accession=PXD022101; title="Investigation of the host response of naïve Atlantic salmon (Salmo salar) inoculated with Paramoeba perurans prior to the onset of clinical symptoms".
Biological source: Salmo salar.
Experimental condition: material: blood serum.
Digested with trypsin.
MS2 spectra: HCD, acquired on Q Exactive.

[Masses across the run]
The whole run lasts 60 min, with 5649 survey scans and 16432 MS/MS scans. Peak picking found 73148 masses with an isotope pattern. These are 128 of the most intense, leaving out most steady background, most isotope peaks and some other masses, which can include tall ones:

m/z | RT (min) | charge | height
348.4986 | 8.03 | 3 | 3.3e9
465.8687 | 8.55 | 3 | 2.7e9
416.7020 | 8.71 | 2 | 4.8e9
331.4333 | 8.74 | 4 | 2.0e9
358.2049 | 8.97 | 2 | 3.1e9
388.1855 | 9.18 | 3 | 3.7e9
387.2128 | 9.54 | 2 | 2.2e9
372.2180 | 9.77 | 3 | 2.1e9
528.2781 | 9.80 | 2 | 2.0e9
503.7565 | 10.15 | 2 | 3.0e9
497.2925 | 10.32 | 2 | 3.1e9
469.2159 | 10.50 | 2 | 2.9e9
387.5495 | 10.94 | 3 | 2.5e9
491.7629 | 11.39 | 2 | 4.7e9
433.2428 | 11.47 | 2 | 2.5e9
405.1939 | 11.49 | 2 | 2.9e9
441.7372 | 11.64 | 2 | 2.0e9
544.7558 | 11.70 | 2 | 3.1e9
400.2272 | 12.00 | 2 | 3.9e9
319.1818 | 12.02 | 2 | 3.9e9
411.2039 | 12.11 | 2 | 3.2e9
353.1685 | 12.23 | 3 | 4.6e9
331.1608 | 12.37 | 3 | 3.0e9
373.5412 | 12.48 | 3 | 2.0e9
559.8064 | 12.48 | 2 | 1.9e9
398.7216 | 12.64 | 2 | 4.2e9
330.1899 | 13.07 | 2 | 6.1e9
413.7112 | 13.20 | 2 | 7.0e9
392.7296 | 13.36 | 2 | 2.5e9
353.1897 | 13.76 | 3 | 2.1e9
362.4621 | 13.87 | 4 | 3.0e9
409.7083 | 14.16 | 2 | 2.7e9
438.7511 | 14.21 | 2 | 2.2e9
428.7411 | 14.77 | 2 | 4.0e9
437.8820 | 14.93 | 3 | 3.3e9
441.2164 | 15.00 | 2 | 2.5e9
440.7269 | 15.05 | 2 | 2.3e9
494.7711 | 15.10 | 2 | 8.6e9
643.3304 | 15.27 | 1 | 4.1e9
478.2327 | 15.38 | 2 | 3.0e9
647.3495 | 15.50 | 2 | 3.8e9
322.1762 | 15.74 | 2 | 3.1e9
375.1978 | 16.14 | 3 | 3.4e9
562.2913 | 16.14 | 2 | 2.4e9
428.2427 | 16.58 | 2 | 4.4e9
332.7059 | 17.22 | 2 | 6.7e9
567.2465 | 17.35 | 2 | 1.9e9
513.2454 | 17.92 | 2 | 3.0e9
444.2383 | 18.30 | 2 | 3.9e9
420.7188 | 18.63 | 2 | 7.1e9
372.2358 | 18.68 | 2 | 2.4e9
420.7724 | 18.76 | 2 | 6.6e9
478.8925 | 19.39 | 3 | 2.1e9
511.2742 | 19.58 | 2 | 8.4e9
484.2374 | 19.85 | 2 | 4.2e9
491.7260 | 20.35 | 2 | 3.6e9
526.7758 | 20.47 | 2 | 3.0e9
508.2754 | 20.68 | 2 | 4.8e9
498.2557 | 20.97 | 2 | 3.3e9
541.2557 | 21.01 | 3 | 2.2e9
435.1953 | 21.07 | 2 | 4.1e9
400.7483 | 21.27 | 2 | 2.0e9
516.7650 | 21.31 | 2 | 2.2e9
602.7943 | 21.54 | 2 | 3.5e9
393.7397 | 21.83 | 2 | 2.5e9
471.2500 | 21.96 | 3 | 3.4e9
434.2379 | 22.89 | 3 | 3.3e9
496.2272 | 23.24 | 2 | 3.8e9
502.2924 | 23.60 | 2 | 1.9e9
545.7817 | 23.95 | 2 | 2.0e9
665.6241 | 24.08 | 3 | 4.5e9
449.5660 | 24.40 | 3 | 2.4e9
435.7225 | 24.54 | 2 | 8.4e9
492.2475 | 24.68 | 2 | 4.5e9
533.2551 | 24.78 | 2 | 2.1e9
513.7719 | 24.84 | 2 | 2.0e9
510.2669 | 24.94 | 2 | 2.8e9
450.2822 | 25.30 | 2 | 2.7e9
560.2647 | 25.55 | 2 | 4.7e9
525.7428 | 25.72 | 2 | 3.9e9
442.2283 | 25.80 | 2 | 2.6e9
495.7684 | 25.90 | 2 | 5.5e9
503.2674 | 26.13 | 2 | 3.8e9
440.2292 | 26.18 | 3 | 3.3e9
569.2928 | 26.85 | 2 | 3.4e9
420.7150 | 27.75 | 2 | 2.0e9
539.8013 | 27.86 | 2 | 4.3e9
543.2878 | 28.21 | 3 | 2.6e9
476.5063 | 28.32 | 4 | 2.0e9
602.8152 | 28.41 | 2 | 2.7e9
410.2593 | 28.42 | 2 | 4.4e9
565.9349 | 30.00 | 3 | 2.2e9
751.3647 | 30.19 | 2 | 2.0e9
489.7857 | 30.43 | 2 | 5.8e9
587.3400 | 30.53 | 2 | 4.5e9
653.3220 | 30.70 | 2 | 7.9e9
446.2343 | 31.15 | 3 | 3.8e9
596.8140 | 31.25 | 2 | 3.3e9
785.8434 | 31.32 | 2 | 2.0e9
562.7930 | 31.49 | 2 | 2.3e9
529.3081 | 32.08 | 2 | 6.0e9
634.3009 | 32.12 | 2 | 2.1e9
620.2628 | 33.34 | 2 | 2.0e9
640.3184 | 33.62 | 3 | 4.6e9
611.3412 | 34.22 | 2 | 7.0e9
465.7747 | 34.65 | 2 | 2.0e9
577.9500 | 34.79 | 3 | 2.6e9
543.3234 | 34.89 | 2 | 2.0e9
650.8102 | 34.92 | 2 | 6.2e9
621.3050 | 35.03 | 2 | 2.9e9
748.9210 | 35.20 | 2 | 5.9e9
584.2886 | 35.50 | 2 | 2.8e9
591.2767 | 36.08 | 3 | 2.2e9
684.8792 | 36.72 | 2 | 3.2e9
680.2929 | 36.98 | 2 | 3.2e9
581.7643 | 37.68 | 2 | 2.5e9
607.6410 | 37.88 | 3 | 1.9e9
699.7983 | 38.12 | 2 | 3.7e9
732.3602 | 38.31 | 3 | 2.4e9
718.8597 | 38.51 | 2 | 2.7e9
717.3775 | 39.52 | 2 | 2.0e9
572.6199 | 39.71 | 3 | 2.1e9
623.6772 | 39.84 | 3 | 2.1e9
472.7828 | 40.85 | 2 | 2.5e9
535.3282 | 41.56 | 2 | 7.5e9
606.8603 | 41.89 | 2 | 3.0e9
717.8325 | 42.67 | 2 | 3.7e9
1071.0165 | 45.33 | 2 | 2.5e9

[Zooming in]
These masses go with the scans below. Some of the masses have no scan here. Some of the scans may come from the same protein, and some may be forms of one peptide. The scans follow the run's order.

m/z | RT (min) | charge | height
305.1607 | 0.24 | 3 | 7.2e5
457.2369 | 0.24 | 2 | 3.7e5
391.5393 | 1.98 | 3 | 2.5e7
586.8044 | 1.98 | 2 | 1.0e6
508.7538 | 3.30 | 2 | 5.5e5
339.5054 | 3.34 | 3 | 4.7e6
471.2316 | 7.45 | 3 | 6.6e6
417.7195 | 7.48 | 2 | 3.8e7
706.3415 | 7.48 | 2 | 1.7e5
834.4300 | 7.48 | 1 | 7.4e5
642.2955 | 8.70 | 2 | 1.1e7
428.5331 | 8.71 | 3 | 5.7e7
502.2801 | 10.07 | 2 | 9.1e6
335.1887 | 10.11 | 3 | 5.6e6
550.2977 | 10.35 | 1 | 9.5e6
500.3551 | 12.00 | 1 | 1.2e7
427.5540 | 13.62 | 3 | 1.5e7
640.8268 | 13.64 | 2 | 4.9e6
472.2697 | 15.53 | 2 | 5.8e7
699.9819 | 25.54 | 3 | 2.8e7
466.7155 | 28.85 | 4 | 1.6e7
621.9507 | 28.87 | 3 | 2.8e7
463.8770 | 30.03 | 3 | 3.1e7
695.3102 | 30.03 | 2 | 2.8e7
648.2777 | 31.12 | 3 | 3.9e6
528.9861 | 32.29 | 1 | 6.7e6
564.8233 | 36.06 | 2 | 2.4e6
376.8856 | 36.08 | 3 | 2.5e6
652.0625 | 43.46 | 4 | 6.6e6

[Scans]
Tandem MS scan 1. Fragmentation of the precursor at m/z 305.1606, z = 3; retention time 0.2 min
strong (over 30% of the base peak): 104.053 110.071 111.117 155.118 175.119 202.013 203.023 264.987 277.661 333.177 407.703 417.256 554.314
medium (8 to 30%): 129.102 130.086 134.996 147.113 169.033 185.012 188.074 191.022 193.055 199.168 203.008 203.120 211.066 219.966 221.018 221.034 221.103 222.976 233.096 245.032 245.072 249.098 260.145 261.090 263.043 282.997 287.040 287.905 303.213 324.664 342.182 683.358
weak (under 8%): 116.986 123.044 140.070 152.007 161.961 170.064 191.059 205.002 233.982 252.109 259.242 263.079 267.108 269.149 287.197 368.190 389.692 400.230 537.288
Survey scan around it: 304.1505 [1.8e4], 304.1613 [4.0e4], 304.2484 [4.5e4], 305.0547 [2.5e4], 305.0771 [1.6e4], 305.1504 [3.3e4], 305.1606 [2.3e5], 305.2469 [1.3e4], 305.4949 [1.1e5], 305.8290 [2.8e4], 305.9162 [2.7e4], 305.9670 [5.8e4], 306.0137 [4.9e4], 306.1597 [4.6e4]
Annotation: {"y1": 175.119, "y2": 303.213, "y3": 417.256, "y4": 554.314, "y4++": 277.661, "y5": 683.358, "y5++": 342.182, "y6++": 407.703, "y3-NH3": 400.230, "y4-NH3": 537.288, "y4-NH3++": 269.149, "y5-H2O++": 333.177, "a2": 203.120, "int(ME-CO)": 233.096, "int(EH-H2O)": 249.098, "int(HN)": 252.109, "int(ME)": 261.090, "int(EH)": 267.108, "imm(M)": 104.053, "imm(H)": 110.071}
Call: VMEHNKR (high, 99%)

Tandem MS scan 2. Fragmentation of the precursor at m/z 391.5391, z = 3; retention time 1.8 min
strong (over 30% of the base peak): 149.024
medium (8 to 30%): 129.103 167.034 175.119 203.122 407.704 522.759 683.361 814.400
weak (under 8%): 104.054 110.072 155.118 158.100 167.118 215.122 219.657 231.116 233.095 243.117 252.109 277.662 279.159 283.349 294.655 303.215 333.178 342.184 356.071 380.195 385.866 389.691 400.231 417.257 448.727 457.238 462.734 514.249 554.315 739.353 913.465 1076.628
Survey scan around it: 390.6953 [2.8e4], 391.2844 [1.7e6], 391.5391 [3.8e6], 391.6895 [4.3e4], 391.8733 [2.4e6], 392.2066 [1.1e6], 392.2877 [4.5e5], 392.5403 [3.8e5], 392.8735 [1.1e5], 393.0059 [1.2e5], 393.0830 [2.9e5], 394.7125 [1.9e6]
Relative to scan 1, the neutral mass is about 259.14 Da heavier. Shared peaks include scan 1's y1, y2, y3, y4, y4++, y5, y5++ and y6++.
Annotation: {"y1": 175.119, "y2": 303.215, "y3": 417.257, "y4": 554.315, "y4++": 277.662, "y5": 683.361, "y5++": 342.184, "y6": 814.400, "y6++": 407.704, "y7": 913.465, "y7++": 457.238, "y8++": 522.759, "y3-NH3": 400.231, "y5-H2O++": 333.178, "y7-NH3++": 448.727, "y8-NH3++": 514.249, "b2-NH3": 243.117, "parent-NH3+++": 385.866, "imm(M)": 104.054, "imm(H)": 110.072}
Call: KMVMEHNKR (high, 99%)

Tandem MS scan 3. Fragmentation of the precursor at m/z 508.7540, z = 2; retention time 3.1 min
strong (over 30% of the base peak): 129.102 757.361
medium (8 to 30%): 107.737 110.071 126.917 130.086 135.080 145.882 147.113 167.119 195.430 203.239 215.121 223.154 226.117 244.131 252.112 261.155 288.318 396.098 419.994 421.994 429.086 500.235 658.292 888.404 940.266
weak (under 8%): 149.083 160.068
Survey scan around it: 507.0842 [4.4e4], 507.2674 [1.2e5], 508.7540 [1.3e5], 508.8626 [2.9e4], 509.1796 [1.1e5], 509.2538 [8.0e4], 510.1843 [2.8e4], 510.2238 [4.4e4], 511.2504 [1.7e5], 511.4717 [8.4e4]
Against scan 2, the neutral mass is about 156.10 Da lighter. Moved by the same mass: that scan's y2 to 147.113 (y1 here), y3 to 261.155 (y2 here), y6 to 658.292 (y5 here), y7 to 757.361 (y6 here).
Annotation: {"y1": 147.113, "y2": 261.155, "y5": 658.292, "y6": 757.361, "y7": 888.404, "y1-H2O": 129.102, "y1-NH3": 130.086, "y2-NH3": 244.131, "parent-NH3++": 500.235, "imm(H)": 110.071}
Call: KMVMEHNK (high, 99%)

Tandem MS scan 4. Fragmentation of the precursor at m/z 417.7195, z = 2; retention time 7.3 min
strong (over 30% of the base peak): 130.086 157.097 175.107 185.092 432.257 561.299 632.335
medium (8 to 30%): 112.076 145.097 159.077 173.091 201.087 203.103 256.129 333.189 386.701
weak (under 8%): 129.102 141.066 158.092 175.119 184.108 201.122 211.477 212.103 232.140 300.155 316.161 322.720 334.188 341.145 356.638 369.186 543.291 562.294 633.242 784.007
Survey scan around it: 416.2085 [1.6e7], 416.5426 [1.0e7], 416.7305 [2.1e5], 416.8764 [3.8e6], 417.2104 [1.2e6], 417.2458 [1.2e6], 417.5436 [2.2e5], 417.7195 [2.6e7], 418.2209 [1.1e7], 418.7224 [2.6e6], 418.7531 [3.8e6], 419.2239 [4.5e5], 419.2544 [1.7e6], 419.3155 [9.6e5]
Annotation: {"y1": 175.119, "y2": 232.140, "y3": 333.189, "y4": 432.257, "y5": 561.299, "y6": 632.335, "b2": 203.103, "y1-NH3": 158.092, "y3-NH3": 316.161, "y5-H2O": 543.291, "b2-H2O": 185.092, "b3-H2O": 256.129, "a2": 175.107, "int(TG-H2O)": 141.066, "int(TA-CO)": 145.097, "int(TG)": 159.077, "int(TA)": 173.091, "int(AE)": 201.087, "int(VT)": 201.122, "int(AEV)": 300.155}
Call: TTAEVTGR (high, 99%)

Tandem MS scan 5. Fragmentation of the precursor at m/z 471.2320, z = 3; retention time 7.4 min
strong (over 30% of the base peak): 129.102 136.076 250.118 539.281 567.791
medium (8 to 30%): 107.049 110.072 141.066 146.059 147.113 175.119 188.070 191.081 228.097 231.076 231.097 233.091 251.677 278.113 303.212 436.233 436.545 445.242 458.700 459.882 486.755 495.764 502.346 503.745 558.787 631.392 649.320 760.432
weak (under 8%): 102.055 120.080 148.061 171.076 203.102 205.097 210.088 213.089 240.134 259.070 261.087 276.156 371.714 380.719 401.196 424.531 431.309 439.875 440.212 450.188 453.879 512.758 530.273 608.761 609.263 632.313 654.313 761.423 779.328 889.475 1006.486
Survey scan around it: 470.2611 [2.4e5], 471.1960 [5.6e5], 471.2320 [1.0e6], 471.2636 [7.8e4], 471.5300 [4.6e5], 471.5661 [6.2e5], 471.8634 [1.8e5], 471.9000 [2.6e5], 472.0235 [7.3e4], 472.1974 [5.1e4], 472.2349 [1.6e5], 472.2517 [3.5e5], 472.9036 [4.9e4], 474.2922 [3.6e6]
Annotation: {"y1": 147.113, "y2": 303.212, "y3": 431.309, "y4": 502.346, "y4++": 251.677, "y5": 631.392, "y6": 760.432, "y6++": 380.719, "y7": 889.475, "y7++": 445.242, "y8++": 495.764, "y9++": 539.281, "y10++": 567.791, "y11++": 649.320, "b2": 278.113, "y1-H2O": 129.102, "y6-H2O++": 371.714, "y7-H2O++": 436.233, "y8-H2O++": 486.755, "y9-H2O++": 530.273, "y10-H2O++": 558.787, "b2-NH3": 261.087, "a2": 250.118, "int(TE-CO)": 203.102, "int(TE-H2O)": 213.089, "int(TE)": 231.097, "imm(E)": 102.055, "imm(Y)": 136.076}
Call: NYGSTEEEAKRK (high, 99%)

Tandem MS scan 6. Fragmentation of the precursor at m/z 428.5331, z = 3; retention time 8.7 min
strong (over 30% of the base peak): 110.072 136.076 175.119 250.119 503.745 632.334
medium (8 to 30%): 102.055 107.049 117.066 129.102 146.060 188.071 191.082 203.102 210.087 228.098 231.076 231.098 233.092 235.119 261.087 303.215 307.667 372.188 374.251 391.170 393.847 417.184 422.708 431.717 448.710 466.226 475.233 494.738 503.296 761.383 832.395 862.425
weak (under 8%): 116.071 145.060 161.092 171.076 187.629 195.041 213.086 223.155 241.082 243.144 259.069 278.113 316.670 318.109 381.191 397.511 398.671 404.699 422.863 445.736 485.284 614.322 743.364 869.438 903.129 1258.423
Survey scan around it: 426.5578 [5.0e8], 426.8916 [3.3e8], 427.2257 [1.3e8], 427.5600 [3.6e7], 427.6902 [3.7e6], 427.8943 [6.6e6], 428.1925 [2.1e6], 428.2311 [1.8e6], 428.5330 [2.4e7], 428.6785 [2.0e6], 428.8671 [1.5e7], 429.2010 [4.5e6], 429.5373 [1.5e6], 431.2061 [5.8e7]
Relative to scan 5, this peptide measures about 128.10 Da lighter. Shared peaks include scan 5's b2. Shifted by that mass, divided by the ion's charge: that scan's y2 to 175.119 (y1 here), y3 to 303.215 (y2 here), y4 to 374.251 (y3 here), y4++ to 187.629 (y3++ here), y5 to 503.296 (y4 here).
Annotation: {"y1": 175.119, "y2": 303.215, "y3": 374.251, "y3++": 187.629, "y4": 503.296, "y5": 632.334, "y5++": 316.670, "y6": 761.383, "y6++": 381.191, "y7": 862.425, "y7++": 431.717, "y8++": 475.233, "y9++": 503.745, "b2": 278.113, "y4-H2O": 485.284, "y4-H2O++": 243.144, "y5-H2O": 614.322, "y5-H2O++": 307.667, "y6-H2O": 743.364, "y6-H2O++": 372.188, "y7-H2O++": 422.708, "y8-H2O++": 466.226, "y9-H2O++": 494.738, "b2-NH3": 261.087, "b3-NH3": 318.109, "a2": 250.119, "parent-NH3+++": 422.863, "int(GS-CO)": 117.066, "int(GS)": 145.060, "int(TE-CO)": 203.102, "int(TE-H2O)": 213.086, "int(TE)": 231.098, "imm(E)": 102.055, "imm(Y)": 136.076}
Call: NYGSTEEEAKR (high, 99%)

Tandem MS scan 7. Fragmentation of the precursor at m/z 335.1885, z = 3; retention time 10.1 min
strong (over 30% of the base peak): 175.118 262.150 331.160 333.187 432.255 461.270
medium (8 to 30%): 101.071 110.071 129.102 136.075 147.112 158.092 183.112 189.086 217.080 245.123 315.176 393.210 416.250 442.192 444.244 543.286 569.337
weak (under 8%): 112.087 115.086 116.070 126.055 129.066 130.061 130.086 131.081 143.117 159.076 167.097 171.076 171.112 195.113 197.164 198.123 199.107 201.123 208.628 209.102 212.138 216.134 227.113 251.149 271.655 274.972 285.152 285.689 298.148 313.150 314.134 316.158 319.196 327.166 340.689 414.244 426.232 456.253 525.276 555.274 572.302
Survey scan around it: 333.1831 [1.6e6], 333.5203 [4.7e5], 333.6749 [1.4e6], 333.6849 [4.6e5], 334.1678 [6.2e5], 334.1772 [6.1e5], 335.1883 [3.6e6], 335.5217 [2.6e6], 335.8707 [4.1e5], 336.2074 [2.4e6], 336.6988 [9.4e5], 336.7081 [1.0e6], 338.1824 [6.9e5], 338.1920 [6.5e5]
Annotation: {"y1": 175.118, "y2": 262.150, "y3": 333.187, "y3++": 167.097, "y4": 432.255, "b2": 216.134, "b3": 331.160, "b4": 444.244, "b5": 572.302, "y1-NH3": 158.092, "y2-NH3": 245.123, "y3-H2O": 315.176, "y3-NH3": 316.158, "y4-H2O": 414.244, "y5-NH3": 543.286, "y5-H2O++": 271.655, "b2-H2O": 198.123, "b2-NH3": 199.107, "b3-H2O": 313.150, "b3-NH3": 314.134, "b4-H2O": 426.232, "b5-NH3": 555.274, "a4": 416.250, "int(AS-CO)": 131.081, "int(VA-CO)": 143.117, "int(AS)": 159.076, "int(VA)": 171.112, "imm(Q)": 101.071, "imm(R-NH3)": 112.087}
Call: KSDLQVASR (high, 99%)

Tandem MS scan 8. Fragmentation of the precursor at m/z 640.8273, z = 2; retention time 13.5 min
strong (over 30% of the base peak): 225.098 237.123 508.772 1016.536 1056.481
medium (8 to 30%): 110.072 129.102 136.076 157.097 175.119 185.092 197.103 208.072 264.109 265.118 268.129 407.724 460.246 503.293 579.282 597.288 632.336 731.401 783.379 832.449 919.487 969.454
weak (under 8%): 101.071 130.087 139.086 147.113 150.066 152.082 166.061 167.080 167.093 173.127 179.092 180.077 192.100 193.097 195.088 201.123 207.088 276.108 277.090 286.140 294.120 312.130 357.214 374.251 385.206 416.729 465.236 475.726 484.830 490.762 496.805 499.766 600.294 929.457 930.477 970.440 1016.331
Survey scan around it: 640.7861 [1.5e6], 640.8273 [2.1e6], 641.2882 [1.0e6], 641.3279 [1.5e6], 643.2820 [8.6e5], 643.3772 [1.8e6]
Annotation: {"y1": 175.119, "y3": 374.251, "y4": 503.293, "y5": 632.336, "y6": 731.401, "y7": 832.449, "y7++": 416.729, "y8": 919.487, "y8++": 460.246, "y9": 1016.536, "y9++": 508.772, "b2": 265.118, "y7-H2O++": 407.724, "y9-H2O++": 499.766, "a2": 237.123, "int(PS-CO)": 157.097, "int(PS-H2O)": 167.080, "int(TV-CO)": 173.127, "int(PS)": 185.092, "int(TV)": 201.123, "int(PST-H2O)": 268.129, "int(PST)": 286.140, "int(PSTV)": 385.206, "imm(Y)": 136.076}
Call: TYPSTVEEAKR (high, 99%)

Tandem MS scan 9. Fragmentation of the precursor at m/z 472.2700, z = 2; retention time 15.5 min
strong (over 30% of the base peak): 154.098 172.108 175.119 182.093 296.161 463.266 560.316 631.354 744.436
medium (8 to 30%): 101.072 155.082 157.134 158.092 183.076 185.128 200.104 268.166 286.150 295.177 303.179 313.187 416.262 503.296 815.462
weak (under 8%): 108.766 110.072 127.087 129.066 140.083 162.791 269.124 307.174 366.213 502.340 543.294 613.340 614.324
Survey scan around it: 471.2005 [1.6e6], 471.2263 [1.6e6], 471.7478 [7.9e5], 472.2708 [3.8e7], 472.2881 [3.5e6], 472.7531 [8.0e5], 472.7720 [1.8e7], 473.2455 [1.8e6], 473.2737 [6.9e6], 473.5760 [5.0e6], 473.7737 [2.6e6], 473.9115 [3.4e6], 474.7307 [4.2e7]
Annotation: {"y1": 175.119, "y2": 303.179, "y3": 416.262, "y4": 503.296, "y5": 560.316, "y6": 631.354, "y7": 744.436, "b2": 200.104, "b3": 313.187, "y1-NH3": 158.092, "y2-NH3": 286.150, "y5-NH3": 543.294, "y6-H2O": 613.340, "y6-NH3": 614.324, "y6-H2O++": 307.174, "b2-H2O": 182.093, "b2-NH3": 183.076, "b3-H2O": 295.177, "b3-NH3": 296.161, "b4-H2O": 366.213, "a1": 101.072, "a2": 172.108, "parent-H2O++": 463.266, "int(AG)": 129.066, "int(AL-CO)": 157.134, "int(AL)": 185.128}
Call: QALAGSIQR (high, 99%)

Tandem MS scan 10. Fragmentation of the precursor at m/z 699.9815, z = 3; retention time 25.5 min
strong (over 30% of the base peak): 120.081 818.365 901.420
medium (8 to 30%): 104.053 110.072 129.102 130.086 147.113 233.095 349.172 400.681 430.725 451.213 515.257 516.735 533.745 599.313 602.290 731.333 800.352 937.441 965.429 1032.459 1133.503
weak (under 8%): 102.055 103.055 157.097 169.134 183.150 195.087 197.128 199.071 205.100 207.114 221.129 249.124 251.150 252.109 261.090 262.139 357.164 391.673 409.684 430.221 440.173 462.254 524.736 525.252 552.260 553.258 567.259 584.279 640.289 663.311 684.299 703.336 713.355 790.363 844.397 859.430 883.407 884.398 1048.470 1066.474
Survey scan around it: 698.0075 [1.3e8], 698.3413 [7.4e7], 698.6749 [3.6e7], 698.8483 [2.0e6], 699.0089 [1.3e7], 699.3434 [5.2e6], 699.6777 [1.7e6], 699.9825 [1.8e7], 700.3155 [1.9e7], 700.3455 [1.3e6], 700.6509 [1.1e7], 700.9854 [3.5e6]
Annotation: {"y1": 147.113, "y2": 262.139, "y3": 349.172, "y4": 462.254, "y5": 599.313, "y6": 713.355, "y7": 844.397, "y8": 901.420, "y8++": 451.213, "y9": 1032.459, "y9++": 516.735, "y10": 1133.503, "y10++": 567.259, "y12++": 684.299, "b5": 515.257, "b6": 602.290, "b7": 731.333, "b8": 818.365, "b8++": 409.684, "b9": 965.429, "b10": 1066.474, "b10++": 533.745, "y1-H2O": 129.102, "y1-NH3": 130.086, "y8-H2O": 883.407, "y8-NH3": 884.398, "b5-H2O++": 249.124, "b6-H2O": 584.279, "b7-H2O++": 357.164, "b8-H2O": 800.352, "b8-H2O++": 400.681, "b10-H2O": 1048.470, "b10-H2O++": 524.736, "a7": 703.336, "a8": 790.363, "a9": 937.441, "int(TM-CO)": 205.100, "int(TM)": 233.095, "int(HL)": 251.150, "int(NH)": 252.109, "int(GMNH)": 440.173, "imm(E)": 102.055, "imm(M)": 104.053, "imm(H)": 110.072, "imm(F)": 120.081}
Call: RAETGSESFTMGMNHLSDK (high, 99%)

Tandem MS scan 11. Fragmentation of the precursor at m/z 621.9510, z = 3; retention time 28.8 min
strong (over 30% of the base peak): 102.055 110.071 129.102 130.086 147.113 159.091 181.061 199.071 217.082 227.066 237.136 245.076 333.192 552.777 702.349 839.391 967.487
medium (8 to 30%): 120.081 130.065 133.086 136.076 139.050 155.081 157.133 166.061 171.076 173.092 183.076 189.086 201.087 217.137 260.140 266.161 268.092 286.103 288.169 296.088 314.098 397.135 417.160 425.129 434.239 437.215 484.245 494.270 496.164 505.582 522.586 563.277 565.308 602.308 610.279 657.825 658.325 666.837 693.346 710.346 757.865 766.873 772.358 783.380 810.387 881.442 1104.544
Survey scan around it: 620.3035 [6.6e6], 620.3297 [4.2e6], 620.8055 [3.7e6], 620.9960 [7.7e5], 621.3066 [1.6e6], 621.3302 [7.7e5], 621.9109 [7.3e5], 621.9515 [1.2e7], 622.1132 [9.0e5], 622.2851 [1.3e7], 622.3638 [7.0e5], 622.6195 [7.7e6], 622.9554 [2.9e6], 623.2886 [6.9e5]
Annotation: {"y1": 147.113, "y2": 333.192, "y3": 434.239, "y4": 563.277, "y5": 710.346, "y6": 839.391, "y7": 967.487, "y7++": 484.245, "y8": 1104.544, "y8++": 552.777, "y9++": 602.308, "y10++": 666.837, "y11++": 702.349, "y12++": 766.873, "y13++": 810.387, "b2": 245.076, "y1-H2O": 129.102, "y1-NH3": 130.086, "y10-H2O++": 657.825, "y10-NH3++": 658.325, "y11-H2O++": 693.346, "y12-H2O++": 757.865, "b2-H2O": 227.066, "b3-H2O": 314.098, "a1": 102.055, "a2": 217.082, "int(EA-CO)": 173.092, "int(EA-H2O)": 183.076, "int(EA)": 201.087, "int(VH)": 237.136, "int(HK)": 266.161, "int(SEAE)": 417.160, "int(AEVH)": 437.215, "int(EVHK)": 494.270, "imm(H)": 110.071, "imm(F)": 120.081, "imm(W)": 159.091}
Call: EDSEAEVHKEFETWK (high, 99%)

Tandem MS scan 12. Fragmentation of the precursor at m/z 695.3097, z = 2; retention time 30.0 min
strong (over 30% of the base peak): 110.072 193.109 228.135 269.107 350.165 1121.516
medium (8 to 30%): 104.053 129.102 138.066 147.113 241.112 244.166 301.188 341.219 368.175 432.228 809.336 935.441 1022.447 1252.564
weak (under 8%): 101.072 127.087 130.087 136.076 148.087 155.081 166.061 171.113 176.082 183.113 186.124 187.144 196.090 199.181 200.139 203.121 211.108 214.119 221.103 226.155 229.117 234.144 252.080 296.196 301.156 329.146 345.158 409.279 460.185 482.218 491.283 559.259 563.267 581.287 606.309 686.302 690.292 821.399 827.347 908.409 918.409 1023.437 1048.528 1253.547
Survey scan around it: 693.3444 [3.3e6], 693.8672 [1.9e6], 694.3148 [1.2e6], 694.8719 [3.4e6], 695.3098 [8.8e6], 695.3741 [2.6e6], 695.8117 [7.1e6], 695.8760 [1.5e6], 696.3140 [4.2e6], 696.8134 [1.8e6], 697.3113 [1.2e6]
Annotation: {"y1": 147.113, "y2": 244.166, "y3": 301.188, "y4": 432.228, "y5": 563.267, "y7": 809.336, "y8": 908.409, "y9": 1022.447, "y10": 1121.516, "y11": 1252.564, "b2": 269.107, "b3": 368.175, "b4": 482.218, "b5": 581.287, "b7": 827.347, "y1-H2O": 129.102, "y1-NH3": 130.087, "y2-H2O": 226.155, "b3-H2O": 350.165, "a2": 241.112, "parent-H2O++": 686.302, "int(GP-CO)": 127.087, "int(GP)": 155.081, "int(VN-CO)": 186.124, "int(VN)": 214.119, "int(NVD)": 329.146, "int(MVN)": 345.158, "int(NVDM)": 460.185, "imm(M)": 104.053, "imm(H)": 110.072}
Call: HMVNVDMMMGPK (high, 99%)

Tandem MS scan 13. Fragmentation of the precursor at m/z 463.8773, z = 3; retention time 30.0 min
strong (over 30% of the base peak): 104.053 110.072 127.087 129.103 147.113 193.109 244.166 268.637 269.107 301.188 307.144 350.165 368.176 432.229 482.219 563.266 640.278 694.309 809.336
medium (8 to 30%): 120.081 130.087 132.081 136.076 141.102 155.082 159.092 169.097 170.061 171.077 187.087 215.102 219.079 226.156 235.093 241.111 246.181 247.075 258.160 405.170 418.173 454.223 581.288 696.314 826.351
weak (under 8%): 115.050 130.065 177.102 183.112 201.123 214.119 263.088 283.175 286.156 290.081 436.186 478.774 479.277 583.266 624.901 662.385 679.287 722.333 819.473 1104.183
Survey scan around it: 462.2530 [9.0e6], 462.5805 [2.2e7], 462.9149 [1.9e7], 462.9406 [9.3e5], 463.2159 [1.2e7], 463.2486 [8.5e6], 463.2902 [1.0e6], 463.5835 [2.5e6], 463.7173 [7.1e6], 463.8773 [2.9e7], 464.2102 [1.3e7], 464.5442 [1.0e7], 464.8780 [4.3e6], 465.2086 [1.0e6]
The same neutral mass as scan 12, in a different charge state and at about the same time. Shared peaks include scan 12's b4, b5, y1, y2, y3, y4, y5 and y7.
Annotation: {"y1": 147.113, "y2": 244.166, "y3": 301.188, "y4": 432.229, "y5": 563.266, "y6": 694.309, "y7": 809.336, "y7++": 405.170, "b2": 269.107, "b3": 368.176, "b4": 482.219, "b5": 581.288, "b6": 696.314, "y1-H2O": 129.103, "y1-NH3": 130.087, "y2-H2O": 226.156, "y3-H2O": 283.175, "b3-H2O": 350.165, "b6-NH3": 679.287, "a2": 241.111, "a4": 454.223, "int(GP-CO)": 127.087, "int(GP)": 155.082, "int(VN)": 214.119, "int(VD)": 215.102, "int(DM-CO)": 219.079, "int(MM-CO)": 235.093, "int(DM)": 247.075, "int(MM)": 263.088, "imm(M)": 104.053, "imm(H)": 110.072}
Call: HMVNVDMMMGPK (high, 99%)

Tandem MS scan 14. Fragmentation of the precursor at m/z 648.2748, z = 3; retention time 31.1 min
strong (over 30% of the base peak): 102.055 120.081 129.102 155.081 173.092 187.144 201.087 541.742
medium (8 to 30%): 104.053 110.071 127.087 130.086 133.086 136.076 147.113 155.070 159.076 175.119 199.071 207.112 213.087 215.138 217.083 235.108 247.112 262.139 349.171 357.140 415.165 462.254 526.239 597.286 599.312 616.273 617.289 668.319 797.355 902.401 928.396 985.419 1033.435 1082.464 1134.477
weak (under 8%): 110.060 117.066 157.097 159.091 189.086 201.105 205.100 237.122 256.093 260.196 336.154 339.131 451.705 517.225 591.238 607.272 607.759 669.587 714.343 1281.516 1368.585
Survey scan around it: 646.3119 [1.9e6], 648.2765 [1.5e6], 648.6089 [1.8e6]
Relative to scan 10, the neutral mass is about 155.12 Da lighter. Recurring here: scan 10's y1, y2, y3, y4 and y5.
Annotation: {"y1": 147.113, "y2": 262.139, "y3": 349.171, "y4": 462.254, "y5": 599.312, "y6": 714.343, "y8": 902.401, "y8++": 451.705, "y9": 1033.435, "y9++": 517.225, "y12": 1368.585, "b2": 201.087, "y1-H2O": 129.102, "y1-NH3": 130.086, "a2": 173.092, "int(SFT)": 336.154, "imm(E)": 102.055, "imm(M)": 104.053, "imm(H)": 110.071, "imm(F)": 120.081}
Call: AETGSESFTMGMN(deam)HLSDK (high, 99%)

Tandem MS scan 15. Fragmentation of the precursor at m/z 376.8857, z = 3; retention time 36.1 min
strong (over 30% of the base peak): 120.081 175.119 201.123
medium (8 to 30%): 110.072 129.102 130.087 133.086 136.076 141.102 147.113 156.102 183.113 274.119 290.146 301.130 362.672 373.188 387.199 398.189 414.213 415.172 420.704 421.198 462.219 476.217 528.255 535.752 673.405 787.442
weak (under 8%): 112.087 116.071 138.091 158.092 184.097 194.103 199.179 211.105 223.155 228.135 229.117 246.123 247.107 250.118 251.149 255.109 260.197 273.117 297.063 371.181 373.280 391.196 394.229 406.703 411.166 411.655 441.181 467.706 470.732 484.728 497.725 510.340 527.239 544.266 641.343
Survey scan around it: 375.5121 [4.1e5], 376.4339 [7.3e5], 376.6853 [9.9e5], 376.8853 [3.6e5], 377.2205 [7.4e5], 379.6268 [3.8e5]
Annotation: {"y1": 147.113, "y2": 260.197, "y3": 373.280, "y4": 510.340, "y5": 673.405, "y6": 787.442, "y6++": 394.229, "b2": 229.117, "y1-H2O": 129.102, "y1-NH3": 130.087, "b2-H2O": 211.105, "a2": 201.123, "int(LNY)": 391.196, "int(YHI)": 414.213, "int(NYH)": 415.172, "int(LNYH)": 528.255, "imm(H)": 110.072, "imm(Y)": 136.076}
Call: DLLNYHILK (high, 99%)

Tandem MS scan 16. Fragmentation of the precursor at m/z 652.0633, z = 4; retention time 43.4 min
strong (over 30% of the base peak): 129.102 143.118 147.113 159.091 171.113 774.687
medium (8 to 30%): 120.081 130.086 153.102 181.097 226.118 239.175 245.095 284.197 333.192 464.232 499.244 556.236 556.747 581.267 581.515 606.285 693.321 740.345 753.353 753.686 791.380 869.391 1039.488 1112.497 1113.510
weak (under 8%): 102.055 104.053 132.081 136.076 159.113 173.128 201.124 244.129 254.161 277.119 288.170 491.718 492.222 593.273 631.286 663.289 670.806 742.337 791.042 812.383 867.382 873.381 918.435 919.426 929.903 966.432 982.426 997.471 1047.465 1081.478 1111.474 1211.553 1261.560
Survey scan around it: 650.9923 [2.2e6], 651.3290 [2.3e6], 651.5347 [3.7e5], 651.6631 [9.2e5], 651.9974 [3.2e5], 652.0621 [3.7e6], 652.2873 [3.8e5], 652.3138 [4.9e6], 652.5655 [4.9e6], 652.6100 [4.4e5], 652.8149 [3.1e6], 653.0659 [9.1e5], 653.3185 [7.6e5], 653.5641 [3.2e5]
Annotation: {"y1": 147.113, "y2": 333.192, "y3": 464.232, "y4": 593.273, "y5": 740.345, "y6": 869.391, "y7": 997.471, "y7++": 499.244, "y8": 1112.497, "y8++": 556.747, "y9": 1211.553, "y9++": 606.285, "y10++": 670.806, "y16++": 1039.488, "y16+++": 693.321, "y17+++": 742.337, "y18+++": 774.687, "y18++++": 581.267, "y19+++": 812.383, "b2": 171.113, "b3": 284.197, "y1-H2O": 129.102, "y1-NH3": 130.086, "y15-NH3++": 982.426, "b2-H2O": 153.102, "a2": 143.118, "int(DK)": 244.129, "int(PM(ox))": 245.095, "int(PR)": 254.161, "int(EF)": 277.119, "imm(E)": 102.055, "imm(M)": 104.053, "imm(F)": 120.081, "imm(W)": 159.091, "y18++++ isotope": 581.515, "y8 isotope": 1113.510}
Call: GLLPM(ox)PRPEEEEVDKEFEMWK (high, 99%)

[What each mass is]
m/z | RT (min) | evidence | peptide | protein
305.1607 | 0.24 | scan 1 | VMEHNKR | salarin
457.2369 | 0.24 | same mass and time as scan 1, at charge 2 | VMEHNKR | salarin
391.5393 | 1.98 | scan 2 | KMVMEHNKR | salarin
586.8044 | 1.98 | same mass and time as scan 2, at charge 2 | KMVMEHNKR | salarin
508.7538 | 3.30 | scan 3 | KMVMEHNK | salarin
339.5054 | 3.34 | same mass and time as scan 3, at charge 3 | KMVMEHNK | salarin
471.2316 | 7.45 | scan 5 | NYGSTEEEAKRK | salarin
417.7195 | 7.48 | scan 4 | TTAEVTGR | salarin
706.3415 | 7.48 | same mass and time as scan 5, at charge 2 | NYGSTEEEAKRK | salarin
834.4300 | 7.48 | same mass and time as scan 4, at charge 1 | TTAEVTGR | salarin
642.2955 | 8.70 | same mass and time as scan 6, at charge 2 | NYGSTEEEAKR | salarin
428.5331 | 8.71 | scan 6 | NYGSTEEEAKR | salarin
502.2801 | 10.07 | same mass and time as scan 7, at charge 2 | KSDLQVASR | Alpha-2-antiplasmin isoform X1 (A0ABM3DLQ9)
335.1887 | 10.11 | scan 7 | KSDLQVASR | Alpha-2-antiplasmin isoform X1 (A0ABM3DLQ9)
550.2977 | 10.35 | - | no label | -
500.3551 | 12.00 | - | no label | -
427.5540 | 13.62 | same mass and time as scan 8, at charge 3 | TYPSTVEEAKR | salarin
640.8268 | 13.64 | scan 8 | TYPSTVEEAKR | salarin
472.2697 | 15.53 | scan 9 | QALAGSIQR | Alpha-2-antiplasmin isoform X1 (A0ABM3DLQ9)
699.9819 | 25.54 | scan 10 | RAETGSESFTMGMNHLSDK | salarin
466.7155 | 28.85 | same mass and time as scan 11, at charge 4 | EDSEAEVHKEFETWK | salarin
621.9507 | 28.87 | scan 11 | EDSEAEVHKEFETWK | salarin
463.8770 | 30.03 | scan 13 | HMVNVDMMMGPK | Alpha-2-antiplasmin isoform X1 (A0ABM3DLQ9)
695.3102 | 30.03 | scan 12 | HMVNVDMMMGPK | Alpha-2-antiplasmin isoform X1 (A0ABM3DLQ9)
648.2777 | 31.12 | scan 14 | AETGSESFTMGMN(deam)HLSDK | salarin
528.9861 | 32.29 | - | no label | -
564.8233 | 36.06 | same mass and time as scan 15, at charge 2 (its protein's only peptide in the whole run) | DLLNYHILK | tgfbi (rests on one peptide)
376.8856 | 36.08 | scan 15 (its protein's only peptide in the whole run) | DLLNYHILK | tgfbi (rests on one peptide)
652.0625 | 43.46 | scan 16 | GLLPM(ox)PRPEEEEVDKEFEMWK | salarin

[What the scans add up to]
- Scans 1, 2, 3, 4, 5, 6, 8, 10, 11, 14 and 16: 11 peptides of Cystein proteinase inhibitor protein salarin (salarin, Q70SU8). These scans cover residues 24-38, 97-117, 144-150, 207-218, 234-260, 284-294 and 303-311 of its 342 residues.
- Scans 7, 9, 12 and 13: 3 peptides of Alpha-2-antiplasmin isoform X1 (LOC106581172, A0ABM3DLQ9). These scans cover residues 107-115, 184-192 and 283-294 of its 497 residues.